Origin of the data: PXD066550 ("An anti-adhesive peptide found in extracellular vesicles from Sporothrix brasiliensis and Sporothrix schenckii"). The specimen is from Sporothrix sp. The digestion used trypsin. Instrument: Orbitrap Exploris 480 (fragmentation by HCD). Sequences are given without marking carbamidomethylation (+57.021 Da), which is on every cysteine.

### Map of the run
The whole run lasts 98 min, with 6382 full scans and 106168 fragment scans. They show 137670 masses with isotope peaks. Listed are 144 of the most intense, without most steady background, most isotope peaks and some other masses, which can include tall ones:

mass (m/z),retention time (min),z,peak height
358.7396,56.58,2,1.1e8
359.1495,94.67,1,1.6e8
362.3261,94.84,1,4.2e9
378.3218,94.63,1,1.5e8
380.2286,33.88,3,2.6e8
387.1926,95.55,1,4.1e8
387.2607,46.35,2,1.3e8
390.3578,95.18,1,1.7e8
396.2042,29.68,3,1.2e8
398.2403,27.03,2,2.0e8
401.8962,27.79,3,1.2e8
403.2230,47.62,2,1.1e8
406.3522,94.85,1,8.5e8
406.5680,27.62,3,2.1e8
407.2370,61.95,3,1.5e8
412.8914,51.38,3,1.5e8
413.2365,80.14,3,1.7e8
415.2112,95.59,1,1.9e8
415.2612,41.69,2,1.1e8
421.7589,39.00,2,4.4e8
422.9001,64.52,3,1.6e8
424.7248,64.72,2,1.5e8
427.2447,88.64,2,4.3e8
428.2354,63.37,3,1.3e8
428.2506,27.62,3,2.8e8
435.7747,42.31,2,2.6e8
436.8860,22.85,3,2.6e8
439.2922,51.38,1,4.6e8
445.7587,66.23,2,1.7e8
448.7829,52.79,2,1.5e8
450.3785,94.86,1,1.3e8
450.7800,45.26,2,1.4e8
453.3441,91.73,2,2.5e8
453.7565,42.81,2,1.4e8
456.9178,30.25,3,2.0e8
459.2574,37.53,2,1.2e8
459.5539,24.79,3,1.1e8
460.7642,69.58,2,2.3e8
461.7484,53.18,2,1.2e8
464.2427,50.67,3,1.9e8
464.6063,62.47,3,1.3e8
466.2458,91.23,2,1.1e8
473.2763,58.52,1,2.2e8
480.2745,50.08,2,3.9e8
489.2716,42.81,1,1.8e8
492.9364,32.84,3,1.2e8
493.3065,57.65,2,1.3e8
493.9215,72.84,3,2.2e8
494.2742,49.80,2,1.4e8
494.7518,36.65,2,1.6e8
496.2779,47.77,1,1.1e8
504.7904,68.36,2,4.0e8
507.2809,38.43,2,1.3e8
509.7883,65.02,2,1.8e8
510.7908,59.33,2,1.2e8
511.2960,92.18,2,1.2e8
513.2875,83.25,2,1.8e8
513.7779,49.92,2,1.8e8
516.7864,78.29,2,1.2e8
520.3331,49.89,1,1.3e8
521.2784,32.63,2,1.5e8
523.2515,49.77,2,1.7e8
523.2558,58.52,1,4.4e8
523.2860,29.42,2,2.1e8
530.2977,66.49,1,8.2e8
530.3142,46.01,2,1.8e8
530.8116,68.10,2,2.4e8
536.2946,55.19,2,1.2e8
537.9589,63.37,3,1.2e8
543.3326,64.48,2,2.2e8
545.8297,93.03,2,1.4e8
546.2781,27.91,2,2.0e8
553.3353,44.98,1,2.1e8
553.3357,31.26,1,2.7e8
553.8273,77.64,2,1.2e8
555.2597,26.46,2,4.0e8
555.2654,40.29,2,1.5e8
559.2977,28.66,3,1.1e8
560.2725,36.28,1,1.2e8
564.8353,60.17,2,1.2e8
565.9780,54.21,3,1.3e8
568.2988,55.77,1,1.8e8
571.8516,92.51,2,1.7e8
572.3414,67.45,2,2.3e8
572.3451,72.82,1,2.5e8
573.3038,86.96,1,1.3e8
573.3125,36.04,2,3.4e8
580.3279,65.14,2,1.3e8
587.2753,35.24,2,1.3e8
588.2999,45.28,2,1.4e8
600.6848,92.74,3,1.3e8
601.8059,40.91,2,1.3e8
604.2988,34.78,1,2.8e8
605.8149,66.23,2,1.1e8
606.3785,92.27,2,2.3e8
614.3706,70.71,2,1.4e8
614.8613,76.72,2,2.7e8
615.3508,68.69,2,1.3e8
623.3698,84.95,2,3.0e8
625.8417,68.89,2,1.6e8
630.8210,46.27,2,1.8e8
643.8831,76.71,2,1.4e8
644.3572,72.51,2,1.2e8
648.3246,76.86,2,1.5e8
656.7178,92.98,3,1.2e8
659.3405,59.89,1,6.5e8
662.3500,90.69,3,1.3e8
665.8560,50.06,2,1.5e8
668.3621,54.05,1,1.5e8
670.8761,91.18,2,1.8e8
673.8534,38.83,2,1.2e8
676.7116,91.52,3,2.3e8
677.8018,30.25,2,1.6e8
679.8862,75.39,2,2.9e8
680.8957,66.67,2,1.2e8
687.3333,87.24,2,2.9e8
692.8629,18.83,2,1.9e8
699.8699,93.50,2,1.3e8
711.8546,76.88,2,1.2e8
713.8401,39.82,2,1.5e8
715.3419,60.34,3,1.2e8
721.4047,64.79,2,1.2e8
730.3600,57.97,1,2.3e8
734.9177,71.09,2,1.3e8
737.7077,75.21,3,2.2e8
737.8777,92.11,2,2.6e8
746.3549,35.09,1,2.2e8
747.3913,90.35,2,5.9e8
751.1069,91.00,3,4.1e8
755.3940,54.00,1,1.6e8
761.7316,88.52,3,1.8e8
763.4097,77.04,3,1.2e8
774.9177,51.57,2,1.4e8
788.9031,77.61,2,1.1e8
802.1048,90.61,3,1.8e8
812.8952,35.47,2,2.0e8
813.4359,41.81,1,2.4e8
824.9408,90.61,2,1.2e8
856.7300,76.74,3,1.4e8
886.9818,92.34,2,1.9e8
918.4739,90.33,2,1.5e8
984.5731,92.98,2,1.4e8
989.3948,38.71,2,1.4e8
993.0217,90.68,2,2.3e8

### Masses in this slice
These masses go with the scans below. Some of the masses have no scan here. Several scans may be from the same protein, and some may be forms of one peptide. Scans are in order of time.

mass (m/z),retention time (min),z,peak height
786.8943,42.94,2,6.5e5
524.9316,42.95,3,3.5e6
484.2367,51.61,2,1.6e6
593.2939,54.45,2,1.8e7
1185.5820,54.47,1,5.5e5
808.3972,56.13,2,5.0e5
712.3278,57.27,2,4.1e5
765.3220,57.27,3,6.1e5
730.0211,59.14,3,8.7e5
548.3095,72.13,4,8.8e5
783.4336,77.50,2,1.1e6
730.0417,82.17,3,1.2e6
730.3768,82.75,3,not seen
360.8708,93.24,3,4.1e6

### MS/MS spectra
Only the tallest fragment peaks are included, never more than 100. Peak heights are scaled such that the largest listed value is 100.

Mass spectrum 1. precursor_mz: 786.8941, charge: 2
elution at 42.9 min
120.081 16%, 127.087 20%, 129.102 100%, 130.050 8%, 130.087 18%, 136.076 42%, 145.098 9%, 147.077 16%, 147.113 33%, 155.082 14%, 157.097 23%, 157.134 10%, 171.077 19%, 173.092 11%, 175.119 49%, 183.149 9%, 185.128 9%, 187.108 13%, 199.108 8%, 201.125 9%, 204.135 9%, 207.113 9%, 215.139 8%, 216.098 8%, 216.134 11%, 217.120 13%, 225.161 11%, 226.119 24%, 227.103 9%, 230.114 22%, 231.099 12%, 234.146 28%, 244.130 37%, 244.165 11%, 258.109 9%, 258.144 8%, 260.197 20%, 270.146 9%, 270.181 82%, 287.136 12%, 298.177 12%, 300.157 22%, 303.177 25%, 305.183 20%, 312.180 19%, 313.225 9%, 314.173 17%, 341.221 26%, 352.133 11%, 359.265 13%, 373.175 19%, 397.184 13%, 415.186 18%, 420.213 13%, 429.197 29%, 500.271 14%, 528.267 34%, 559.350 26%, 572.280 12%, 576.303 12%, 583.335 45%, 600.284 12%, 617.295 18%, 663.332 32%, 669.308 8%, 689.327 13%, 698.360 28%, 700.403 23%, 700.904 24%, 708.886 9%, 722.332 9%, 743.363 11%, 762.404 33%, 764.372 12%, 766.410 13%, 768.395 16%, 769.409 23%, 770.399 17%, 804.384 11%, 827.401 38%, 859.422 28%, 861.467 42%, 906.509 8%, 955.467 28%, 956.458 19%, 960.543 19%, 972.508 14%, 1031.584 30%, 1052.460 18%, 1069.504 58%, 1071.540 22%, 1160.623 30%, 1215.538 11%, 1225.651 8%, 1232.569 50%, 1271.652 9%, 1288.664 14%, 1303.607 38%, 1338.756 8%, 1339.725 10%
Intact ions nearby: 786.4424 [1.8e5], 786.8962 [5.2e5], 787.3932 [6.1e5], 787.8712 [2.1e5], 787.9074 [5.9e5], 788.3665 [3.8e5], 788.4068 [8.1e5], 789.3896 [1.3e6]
Peptide call: GVLAYNQEDGTLHR - firm, 99%
Identified fragments: [(129.102, "a2"), (136.076, "immonium Y"), (157.097, "b2"), (175.119, "y1"), (270.181, "b3"), (312.180, "y2"), (313.225, "a4"), (341.221, "b4"), (583.335, "y5"), (698.360, "y6"), (827.401, "y7"), (955.467, "y8"), (1069.504, "y9"), (1215.538, "y10-NH3"), (1232.569, "y10"), (1303.607, "y11")]

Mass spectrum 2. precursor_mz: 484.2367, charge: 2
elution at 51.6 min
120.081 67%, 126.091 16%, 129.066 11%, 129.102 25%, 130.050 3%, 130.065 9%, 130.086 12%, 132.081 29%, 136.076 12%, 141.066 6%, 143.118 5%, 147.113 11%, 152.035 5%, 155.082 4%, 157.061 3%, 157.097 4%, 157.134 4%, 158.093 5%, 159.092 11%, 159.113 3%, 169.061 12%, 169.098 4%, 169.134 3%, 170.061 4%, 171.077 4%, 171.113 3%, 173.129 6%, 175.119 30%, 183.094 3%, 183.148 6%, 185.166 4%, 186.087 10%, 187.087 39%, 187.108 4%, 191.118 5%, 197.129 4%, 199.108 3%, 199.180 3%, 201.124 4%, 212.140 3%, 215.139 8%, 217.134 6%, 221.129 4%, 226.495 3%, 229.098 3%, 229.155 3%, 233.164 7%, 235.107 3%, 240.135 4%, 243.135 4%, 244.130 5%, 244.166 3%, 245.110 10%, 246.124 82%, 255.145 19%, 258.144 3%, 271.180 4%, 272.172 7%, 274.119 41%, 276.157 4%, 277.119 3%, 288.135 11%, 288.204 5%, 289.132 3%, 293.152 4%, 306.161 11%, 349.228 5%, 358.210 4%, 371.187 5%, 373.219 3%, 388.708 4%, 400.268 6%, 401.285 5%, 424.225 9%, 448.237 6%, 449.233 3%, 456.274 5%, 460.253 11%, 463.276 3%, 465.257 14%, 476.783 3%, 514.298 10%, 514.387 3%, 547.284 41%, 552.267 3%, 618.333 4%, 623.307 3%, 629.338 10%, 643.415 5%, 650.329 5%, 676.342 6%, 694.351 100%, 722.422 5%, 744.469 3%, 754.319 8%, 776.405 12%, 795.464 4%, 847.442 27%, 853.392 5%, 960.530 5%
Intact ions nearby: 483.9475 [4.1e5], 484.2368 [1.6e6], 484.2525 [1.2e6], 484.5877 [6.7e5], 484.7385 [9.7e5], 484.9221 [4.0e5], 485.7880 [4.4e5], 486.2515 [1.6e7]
Peptide call: unidentified

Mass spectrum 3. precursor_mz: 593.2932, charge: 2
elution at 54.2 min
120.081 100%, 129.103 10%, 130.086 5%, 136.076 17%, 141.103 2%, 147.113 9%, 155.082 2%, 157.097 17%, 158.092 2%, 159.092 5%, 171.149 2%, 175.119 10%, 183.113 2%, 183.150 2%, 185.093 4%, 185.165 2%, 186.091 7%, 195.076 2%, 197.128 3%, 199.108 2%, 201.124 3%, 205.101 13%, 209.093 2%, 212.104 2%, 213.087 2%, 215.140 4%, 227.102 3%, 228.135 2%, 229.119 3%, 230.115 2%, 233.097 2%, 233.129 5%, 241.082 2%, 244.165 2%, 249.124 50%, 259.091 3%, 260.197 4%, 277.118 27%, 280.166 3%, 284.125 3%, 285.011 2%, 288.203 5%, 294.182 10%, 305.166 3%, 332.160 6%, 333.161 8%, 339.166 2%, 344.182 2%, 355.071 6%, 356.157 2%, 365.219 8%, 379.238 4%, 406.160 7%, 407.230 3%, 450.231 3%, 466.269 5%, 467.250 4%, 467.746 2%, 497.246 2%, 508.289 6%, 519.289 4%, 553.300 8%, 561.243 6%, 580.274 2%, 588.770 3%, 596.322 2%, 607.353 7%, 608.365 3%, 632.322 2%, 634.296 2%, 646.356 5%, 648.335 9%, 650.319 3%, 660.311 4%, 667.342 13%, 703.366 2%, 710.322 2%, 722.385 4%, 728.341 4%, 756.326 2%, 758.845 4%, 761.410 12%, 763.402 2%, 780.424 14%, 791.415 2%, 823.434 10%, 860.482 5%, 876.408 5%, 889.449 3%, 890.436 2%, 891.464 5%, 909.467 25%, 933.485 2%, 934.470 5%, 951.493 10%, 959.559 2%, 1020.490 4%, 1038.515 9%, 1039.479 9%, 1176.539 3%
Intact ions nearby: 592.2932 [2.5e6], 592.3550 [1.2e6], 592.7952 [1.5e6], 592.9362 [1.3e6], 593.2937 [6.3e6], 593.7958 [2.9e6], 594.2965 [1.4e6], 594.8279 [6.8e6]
Peptide call: TMQTDVSVFR via the M+2 peak - good, 85%
Identified fragments: [(120.081, "immonium F"), (158.092, "y1-NH3"), (175.119, "y1"), (205.101, "a2"), (233.097, "b2"), (333.161, "a3"), (467.250, "y8-H2O++"), (508.289, "y4"), (607.353, "y5"), (722.385, "y6"), (823.434, "y7"), (933.485, "y8-H2O"), (934.470, "y8-NH3"), (951.493, "y8")]

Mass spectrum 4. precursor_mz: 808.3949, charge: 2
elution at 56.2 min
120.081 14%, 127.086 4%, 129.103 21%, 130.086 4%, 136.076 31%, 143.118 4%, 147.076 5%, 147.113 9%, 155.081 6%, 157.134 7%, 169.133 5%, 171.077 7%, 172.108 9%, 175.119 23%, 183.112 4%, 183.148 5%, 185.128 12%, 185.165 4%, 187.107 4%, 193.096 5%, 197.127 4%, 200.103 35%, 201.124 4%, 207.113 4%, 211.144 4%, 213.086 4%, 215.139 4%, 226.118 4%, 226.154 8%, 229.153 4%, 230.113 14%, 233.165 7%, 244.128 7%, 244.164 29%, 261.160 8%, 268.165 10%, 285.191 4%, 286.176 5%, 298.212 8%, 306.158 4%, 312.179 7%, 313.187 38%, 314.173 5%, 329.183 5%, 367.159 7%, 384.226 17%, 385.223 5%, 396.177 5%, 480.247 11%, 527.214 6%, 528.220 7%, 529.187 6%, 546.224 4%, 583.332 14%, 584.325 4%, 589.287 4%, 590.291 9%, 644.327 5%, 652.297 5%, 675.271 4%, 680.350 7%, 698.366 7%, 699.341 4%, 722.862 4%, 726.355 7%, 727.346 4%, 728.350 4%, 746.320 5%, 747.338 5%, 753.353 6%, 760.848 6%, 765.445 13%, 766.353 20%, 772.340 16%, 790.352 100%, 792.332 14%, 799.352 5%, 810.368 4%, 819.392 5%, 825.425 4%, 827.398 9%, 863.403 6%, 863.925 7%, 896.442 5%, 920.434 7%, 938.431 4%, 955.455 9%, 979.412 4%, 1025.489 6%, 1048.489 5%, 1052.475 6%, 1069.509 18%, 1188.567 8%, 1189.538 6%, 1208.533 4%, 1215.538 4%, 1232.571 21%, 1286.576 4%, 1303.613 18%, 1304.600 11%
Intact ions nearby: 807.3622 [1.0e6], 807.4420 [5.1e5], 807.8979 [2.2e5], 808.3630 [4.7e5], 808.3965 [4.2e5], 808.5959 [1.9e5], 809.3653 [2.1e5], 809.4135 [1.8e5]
Relative to scan 1, the neutral mass is about 43.00 Da heavier. Shared peaks include scan 1's y2, y5, y6, y7, y8, y9, y10 and y11. Moved by the same mass: scan 1's b2 to 200.103, b3 to 313.187, b4 to 384.226.
Peptide call: (carb)-GVLAYNQEDGTLHR - good, 90%
Identified fragments: [(136.076, "immonium Y"), (172.108, "a2"), (175.119, "y1"), (200.103, "b2"), (285.191, "a3"), (312.179, "y2"), (313.187, "b3"), (384.226, "b4"), (583.332, "y5"), (652.297, "y11++"), (680.350, "y6-H2O"), (698.366, "y6"), (810.368, "y7-NH3"), (827.398, "y7"), (938.431, "y8-NH3"), (955.455, "y8"), (1052.475, "y9-NH3"), (1069.509, "y9"), (1215.538, "y10-NH3"), (1232.571, "y10"), (1286.576, "b12-H2O"), (1303.613, "y11"), (1304.600, "b12")]

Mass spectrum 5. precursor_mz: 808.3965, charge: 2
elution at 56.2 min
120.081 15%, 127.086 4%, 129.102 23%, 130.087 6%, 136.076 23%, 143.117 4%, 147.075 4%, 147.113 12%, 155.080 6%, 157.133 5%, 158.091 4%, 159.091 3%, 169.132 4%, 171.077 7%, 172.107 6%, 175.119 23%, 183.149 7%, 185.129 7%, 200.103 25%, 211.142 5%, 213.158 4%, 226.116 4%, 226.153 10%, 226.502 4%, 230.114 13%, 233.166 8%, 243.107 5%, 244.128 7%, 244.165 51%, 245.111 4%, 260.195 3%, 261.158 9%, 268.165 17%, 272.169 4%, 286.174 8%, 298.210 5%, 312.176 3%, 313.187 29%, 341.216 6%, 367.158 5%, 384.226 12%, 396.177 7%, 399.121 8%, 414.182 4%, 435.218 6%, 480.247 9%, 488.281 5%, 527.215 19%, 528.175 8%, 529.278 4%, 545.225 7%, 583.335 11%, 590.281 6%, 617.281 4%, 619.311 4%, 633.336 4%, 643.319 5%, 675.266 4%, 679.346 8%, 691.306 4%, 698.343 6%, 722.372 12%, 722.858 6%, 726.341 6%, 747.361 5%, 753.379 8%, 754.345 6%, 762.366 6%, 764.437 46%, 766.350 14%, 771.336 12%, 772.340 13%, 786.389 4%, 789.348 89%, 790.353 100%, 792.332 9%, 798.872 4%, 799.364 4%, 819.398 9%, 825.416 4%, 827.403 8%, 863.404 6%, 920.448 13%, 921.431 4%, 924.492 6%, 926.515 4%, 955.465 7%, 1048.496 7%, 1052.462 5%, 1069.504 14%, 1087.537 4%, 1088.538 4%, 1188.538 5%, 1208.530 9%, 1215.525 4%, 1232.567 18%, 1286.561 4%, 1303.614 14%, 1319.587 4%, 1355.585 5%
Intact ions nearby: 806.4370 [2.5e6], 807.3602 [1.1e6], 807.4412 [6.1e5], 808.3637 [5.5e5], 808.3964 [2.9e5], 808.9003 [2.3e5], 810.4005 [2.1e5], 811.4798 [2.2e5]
The same precursor as scan 4 and at about the same time. Shared peaks include scan 4's y1, y2, y5, y7, y8, y9, y10 and y11.
Peptide call: (carb)-GVLAYNQEDGTLHR - fair, 80%
Identified fragments: [(136.076, "immonium Y"), (158.091, "y1-NH3"), (172.107, "a2"), (175.119, "y1"), (200.103, "b2"), (312.176, "y2"), (313.187, "b3"), (384.226, "b4"), (529.278, "b5-H2O"), (583.335, "y5"), (643.319, "b6-H2O"), (827.403, "y7"), (955.465, "y8"), (1069.504, "y9"), (1232.567, "y10"), (1303.614, "y11")]

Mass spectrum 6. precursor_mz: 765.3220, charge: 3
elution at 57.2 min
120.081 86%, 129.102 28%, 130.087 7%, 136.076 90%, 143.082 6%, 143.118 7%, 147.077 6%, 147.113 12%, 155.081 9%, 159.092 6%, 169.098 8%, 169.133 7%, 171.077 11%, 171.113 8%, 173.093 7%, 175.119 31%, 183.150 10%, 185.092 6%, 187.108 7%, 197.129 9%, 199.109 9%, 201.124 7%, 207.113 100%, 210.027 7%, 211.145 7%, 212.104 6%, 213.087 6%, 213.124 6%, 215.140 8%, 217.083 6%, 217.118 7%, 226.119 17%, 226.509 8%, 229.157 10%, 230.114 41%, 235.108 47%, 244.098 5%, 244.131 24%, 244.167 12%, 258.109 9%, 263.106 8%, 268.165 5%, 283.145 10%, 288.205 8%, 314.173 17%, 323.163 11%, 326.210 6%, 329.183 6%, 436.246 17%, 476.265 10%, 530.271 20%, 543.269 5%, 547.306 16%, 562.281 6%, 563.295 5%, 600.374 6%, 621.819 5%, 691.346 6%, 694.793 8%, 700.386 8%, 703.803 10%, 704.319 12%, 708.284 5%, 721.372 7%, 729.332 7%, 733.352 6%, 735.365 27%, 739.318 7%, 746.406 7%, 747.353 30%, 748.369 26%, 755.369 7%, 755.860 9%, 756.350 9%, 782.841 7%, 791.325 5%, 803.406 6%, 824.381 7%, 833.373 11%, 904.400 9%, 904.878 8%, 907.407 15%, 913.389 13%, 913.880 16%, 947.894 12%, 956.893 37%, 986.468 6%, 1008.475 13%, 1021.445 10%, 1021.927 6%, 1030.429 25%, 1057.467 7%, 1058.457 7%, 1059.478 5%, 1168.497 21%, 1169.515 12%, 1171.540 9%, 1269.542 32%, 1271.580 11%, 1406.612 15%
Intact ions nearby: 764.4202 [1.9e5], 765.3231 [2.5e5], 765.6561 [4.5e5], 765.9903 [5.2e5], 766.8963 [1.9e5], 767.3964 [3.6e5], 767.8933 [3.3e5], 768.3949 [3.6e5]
Peptide call: AYFSCTSAHTCTGDGMAMVAR - firm, 99%
Identified fragments: [(120.081, "immonium F"), (136.076, "immonium Y"), (143.118, "internal-VA-CO"), (171.113, "internal-VA"), (175.119, "y1"), (207.113, "a2"), (235.108, "b2"), (476.265, "y4"), (530.271, "y5-NH3"), (547.306, "y5"), (694.793, "y13-H2O++"), (703.803, "y13++"), (735.365, "y7"), (739.318, "y14++"), (782.841, "y15++"), (833.373, "y16++"), (904.878, "y17-NH3++"), (907.407, "y9"), (913.389, "y17++"), (947.894, "y18-H2O++"), (956.893, "y18++"), (1008.475, "y10"), (1021.927, "y19-NH3++"), (1030.429, "y19++"), (1168.497, "y11"), (1269.542, "y12"), (1406.612, "y13")]

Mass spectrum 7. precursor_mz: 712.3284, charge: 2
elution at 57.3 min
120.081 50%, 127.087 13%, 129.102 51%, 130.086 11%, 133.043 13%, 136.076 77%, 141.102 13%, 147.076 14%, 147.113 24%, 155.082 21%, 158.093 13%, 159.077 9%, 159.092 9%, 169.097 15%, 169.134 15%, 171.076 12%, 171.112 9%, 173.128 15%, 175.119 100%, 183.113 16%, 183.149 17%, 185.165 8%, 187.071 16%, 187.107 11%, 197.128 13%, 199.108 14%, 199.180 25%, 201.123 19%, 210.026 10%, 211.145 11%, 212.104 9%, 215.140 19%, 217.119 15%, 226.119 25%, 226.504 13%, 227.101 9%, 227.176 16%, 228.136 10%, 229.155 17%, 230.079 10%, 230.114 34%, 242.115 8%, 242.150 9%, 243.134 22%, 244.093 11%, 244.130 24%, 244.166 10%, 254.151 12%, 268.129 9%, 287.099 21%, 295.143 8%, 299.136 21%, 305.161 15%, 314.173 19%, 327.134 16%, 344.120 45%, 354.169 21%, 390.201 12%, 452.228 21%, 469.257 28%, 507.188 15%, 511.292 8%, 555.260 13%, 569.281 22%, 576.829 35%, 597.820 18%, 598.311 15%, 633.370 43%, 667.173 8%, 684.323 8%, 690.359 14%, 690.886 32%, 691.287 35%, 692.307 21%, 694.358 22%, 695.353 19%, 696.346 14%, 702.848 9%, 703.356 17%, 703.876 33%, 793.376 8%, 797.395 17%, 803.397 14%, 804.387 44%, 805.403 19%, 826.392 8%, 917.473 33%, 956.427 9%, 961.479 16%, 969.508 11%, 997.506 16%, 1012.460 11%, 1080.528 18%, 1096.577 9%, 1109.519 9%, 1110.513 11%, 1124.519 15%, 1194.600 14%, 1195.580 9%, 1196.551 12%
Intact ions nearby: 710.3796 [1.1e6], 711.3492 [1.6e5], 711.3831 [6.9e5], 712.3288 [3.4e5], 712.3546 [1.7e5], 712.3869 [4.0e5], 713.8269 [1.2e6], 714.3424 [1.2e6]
Peptide call: (carb)-GEGGYLLNSEGER - good, 90%
Identified fragments: [(136.076, "immonium Y"), (158.093, "y1-NH3"), (175.119, "y1"), (230.079, "b2"), (244.093, "internal-EGG"), (287.099, "b3"), (344.120, "b4"), (507.188, "b5"), (569.281, "y10++"), (804.387, "y7"), (917.473, "y8"), (1080.528, "y9")]

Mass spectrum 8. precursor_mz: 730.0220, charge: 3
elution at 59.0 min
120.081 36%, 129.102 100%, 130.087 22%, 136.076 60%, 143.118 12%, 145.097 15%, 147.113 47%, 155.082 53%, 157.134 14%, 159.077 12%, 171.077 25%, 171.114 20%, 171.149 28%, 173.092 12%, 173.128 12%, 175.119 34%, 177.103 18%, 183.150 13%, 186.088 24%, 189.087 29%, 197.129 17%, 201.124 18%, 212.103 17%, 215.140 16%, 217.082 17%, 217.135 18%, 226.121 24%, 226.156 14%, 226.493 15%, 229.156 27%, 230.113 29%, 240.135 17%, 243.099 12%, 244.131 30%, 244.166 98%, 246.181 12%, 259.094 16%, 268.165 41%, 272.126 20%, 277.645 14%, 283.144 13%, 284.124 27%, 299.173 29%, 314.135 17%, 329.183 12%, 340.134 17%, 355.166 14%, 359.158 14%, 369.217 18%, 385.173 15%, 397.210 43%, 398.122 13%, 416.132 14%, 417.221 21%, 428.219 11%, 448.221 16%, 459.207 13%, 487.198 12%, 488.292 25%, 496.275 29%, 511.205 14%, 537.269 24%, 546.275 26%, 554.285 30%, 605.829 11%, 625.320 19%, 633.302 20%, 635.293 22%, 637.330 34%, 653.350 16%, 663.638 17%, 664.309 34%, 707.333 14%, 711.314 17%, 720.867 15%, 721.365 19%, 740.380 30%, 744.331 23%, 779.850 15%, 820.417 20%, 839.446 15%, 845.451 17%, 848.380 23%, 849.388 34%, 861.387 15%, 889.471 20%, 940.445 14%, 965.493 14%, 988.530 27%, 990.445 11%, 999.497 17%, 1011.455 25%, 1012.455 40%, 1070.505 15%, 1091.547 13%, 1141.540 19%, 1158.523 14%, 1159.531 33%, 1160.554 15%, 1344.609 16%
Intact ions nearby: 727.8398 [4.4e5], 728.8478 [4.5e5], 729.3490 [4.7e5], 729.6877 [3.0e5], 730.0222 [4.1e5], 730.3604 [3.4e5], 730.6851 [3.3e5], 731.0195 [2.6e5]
Peptide call: VVPGLYACGEAACVSVHGANR via the M+1 peak - firm, 99%
Identified fragments: [(136.076, "immonium Y"), (171.149, "a2"), (175.119, "y1"), (277.645, "y5++"), (417.221, "y4"), (554.285, "y5"), (653.350, "y6"), (663.638, "y19+++"), (664.309, "y13++"), (740.380, "y7"), (744.331, "y14++"), (779.850, "y15++"), (839.446, "y8"), (861.387, "y16++"), (999.497, "y9"), (1070.505, "y10"), (1141.540, "y11")]

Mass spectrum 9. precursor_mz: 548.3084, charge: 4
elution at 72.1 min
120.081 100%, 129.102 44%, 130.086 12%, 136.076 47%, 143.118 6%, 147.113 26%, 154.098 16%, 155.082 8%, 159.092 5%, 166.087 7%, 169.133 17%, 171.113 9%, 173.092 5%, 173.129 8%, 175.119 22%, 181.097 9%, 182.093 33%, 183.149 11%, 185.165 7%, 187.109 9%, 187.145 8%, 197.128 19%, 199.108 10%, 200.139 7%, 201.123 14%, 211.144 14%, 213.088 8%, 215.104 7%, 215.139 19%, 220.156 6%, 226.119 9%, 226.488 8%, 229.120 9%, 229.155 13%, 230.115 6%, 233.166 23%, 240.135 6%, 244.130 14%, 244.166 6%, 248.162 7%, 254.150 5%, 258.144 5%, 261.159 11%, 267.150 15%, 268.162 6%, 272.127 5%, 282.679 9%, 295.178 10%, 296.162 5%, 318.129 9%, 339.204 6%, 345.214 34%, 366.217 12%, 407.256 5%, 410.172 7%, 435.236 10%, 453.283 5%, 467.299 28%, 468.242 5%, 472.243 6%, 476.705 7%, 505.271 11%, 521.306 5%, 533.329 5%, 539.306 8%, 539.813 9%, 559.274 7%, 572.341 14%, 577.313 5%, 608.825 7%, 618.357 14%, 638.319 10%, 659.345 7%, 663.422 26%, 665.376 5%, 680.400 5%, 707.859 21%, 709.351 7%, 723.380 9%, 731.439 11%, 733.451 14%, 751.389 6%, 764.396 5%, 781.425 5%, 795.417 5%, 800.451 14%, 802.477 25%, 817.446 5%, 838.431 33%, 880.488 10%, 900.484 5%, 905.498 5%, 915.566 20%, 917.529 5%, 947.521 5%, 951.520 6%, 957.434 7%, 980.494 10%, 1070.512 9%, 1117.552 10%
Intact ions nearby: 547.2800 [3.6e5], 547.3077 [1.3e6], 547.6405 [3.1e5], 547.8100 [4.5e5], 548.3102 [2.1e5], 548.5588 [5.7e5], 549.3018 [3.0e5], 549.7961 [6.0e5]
Peptide call: KQPIPVLPTVHYNMGGIPTK - firm, 99%
Identified fragments: [(120.081, "b2-H2O++"), (129.102, "y1-H2O"), (130.086, "y1-NH3"), (136.076, "immonium Y"), (147.113, "y1"), (240.135, "b2-NH3"), (248.162, "y2"), (282.679, "b5++"), (339.204, "internal-QPI"), (345.214, "y3"), (435.236, "internal-PTVH"), (467.299, "b4"), (472.243, "y13+++"), (559.274, "y10++"), (572.341, "y6"), (659.345, "y12++"), (663.422, "b6"), (707.859, "y13++"), (764.396, "y14++"), (980.494, "y9"), (1117.552, "y10")]

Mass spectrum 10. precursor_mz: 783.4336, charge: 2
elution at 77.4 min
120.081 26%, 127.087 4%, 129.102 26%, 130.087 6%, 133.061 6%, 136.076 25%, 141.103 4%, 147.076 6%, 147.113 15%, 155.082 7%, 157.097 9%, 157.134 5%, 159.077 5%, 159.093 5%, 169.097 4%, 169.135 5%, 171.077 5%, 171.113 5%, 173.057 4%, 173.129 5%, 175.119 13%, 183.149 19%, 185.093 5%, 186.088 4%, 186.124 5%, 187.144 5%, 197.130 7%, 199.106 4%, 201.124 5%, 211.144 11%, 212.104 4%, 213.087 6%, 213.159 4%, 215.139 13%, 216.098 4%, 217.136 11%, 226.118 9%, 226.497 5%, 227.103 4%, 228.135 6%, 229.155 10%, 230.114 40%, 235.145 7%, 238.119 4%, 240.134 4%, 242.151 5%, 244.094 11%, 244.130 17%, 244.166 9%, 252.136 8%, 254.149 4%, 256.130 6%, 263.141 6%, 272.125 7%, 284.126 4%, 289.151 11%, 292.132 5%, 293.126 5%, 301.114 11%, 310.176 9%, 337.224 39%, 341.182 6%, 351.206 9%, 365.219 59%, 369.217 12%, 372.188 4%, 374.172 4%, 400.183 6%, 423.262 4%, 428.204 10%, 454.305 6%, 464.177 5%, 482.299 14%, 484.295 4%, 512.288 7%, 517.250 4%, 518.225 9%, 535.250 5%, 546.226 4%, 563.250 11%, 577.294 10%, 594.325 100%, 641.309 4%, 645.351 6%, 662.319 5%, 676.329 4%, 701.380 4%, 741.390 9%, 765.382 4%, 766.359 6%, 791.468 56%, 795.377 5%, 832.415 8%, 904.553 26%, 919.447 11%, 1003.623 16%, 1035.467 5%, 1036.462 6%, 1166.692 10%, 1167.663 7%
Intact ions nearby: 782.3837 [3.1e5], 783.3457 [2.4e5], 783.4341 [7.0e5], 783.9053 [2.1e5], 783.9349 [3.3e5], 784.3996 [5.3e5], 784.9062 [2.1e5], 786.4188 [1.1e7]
Peptide call: VGDQYVLPGTIIYK - firm, 99%
Identified fragments: [(129.102, "a2"), (130.087, "y1-NH3"), (136.076, "immonium Y"), (147.113, "y1"), (157.097, "b2"), (238.119, "internal-PGT-H2O"), (244.130, "a3"), (256.130, "internal-PGT"), (272.125, "b3"), (301.114, "internal-GDQ"), (310.176, "y2"), (369.217, "internal-LPGT"), (372.188, "a4"), (400.183, "b4"), (423.262, "y3"), (464.177, "internal-GDQY"), (482.299, "internal-PGTII"), (535.250, "a5"), (546.226, "b5-NH3"), (563.250, "b5"), (662.319, "b6"), (791.468, "y7"), (904.553, "y8"), (1003.623, "y9"), (1166.692, "y10")]

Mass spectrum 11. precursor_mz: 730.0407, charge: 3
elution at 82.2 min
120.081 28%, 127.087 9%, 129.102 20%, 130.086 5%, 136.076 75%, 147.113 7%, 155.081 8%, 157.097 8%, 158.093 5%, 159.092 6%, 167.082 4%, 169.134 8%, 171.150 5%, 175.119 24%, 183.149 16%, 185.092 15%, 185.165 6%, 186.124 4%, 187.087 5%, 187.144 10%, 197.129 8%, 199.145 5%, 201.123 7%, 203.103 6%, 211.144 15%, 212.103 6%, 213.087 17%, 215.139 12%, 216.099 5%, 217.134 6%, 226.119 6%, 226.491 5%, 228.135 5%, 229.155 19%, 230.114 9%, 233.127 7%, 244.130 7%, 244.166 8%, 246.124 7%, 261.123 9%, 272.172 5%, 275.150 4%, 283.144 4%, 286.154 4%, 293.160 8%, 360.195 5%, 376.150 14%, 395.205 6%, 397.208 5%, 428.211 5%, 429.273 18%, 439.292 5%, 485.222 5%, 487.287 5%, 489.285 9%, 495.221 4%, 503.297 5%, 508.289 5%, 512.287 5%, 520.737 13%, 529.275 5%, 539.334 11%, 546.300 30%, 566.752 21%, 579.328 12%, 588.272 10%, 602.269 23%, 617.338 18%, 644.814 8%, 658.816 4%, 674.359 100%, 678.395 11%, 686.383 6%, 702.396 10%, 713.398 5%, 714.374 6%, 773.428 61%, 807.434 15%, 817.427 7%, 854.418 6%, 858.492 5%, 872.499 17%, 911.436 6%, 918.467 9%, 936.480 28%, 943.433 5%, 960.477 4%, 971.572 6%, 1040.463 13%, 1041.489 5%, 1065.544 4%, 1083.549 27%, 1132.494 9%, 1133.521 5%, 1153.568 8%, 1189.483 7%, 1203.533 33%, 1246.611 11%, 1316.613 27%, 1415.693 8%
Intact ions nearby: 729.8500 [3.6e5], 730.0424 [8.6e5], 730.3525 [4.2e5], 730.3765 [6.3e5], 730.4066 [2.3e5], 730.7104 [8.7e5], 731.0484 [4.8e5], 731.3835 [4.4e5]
Peptide call: YPVIDHEYDALVVGAGGSGLR - firm, 99%
Identified fragments: [(129.102, "internal-VG-CO"), (136.076, "immonium Y"), (157.097, "internal-VG"), (158.093, "y1-NH3"), (169.134, "internal-PV-CO"), (171.150, "internal-VV-CO"), (175.119, "y1"), (197.129, "internal-PV"), (199.145, "internal-VV"), (228.135, "internal-VGA"), (233.127, "a2"), (261.123, "b2"), (360.195, "b3"), (489.285, "y5"), (495.221, "internal-IDHE"), (529.275, "y6-NH3"), (546.300, "y6"), (566.752, "b9++"), (602.269, "b10++"), (617.338, "y7"), (658.816, "b11++"), (674.359, "y8"), (773.428, "y9"), (872.499, "y10"), (1132.494, "b9"), (1203.533, "b10"), (1316.613, "b11"), (1415.693, "b12")]

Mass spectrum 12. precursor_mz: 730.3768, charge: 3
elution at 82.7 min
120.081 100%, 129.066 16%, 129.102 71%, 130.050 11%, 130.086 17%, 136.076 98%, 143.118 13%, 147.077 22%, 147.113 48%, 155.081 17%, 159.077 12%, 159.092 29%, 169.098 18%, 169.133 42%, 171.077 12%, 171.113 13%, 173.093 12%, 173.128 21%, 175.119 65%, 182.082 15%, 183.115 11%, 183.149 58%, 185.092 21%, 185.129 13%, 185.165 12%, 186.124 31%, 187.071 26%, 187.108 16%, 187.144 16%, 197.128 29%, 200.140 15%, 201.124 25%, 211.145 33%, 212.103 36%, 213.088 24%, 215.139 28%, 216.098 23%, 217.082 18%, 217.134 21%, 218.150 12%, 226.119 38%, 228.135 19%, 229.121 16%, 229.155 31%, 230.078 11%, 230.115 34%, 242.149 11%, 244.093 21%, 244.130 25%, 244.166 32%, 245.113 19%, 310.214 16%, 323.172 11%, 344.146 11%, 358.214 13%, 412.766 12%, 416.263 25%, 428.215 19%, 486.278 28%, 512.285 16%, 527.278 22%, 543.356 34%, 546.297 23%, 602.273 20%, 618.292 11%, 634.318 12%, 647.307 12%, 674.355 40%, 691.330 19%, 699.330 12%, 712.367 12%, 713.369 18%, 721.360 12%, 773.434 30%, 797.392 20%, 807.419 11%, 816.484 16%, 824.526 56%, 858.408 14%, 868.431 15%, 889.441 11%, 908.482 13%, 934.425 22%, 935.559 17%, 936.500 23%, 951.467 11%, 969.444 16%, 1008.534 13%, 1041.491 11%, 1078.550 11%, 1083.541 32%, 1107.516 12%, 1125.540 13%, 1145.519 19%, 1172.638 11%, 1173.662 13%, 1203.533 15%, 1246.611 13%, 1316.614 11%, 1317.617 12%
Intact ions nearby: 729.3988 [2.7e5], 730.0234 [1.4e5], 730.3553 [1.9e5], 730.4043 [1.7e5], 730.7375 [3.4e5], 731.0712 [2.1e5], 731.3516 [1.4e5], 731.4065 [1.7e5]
Peptide call: YPVIDHEYDALVVGAGGSGLR via the M+1 peak - fair, 70%
Identified fragments: [(136.076, "immonium Y"), (175.119, "y1"), (546.297, "y6"), (602.273, "b10++"), (674.355, "y8"), (699.330, "b12-H2O++"), (773.434, "y9"), (858.408, "y17++"), (1203.533, "b10"), (1316.614, "b11"), (1317.617, "b11 iso1")]

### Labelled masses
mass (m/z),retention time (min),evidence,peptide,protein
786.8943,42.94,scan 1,GVLAYNQEDGTLHR,SDH1
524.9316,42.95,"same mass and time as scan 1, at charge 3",GVLAYNQEDGTLHR,SDH1
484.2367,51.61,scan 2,unassigned,-
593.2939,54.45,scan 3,TMQTDVSVFR via the M+2 peak,SDH1
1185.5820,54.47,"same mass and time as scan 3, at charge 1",TMQTDVSVFR via the M+2 peak,SDH1
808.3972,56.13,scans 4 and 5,(carb)-GVLAYNQEDGTLHR,SDH1
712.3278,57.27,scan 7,(carb)-GEGGYLLNSEGER,SDH1
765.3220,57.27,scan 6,AYFSCTSAHTCTGDGMAMVAR,SDH1
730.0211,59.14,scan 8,VVPGLYACGEAACVSVHGANR via the M+1 peak,SDH1
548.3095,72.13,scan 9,KQPIPVLPTVHYNMGGIPTK,SDH1
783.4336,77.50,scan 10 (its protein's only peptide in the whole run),VGDQYVLPGTIIYK,Large ribosomal subunit protein bL27m (A0ABP0E461) (rests on one peptide)
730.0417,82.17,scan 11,YPVIDHEYDALVVGAGGSGLR,SDH1
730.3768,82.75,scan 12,YPVIDHEYDALVVGAGGSGLR via the M+1 peak (uncertain),"SDH1, if the peptide is right"
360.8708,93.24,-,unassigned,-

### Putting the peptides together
- Scans 1, 3, 4, 6, 7, 8, 9 and 11: 7 peptides of Succinate dehydrogenase [ubiquinone] flavoprotein subunit, mitochondrial (SDH1, A0ABP0BJE3, Sporothrix eucalyptigena). These scans cover residues 52-72, 230-243, 259-279, 310-322, 394-413, 429-449 and 516-525 of its 645 residues. Scans 5 and 12 may belong here too.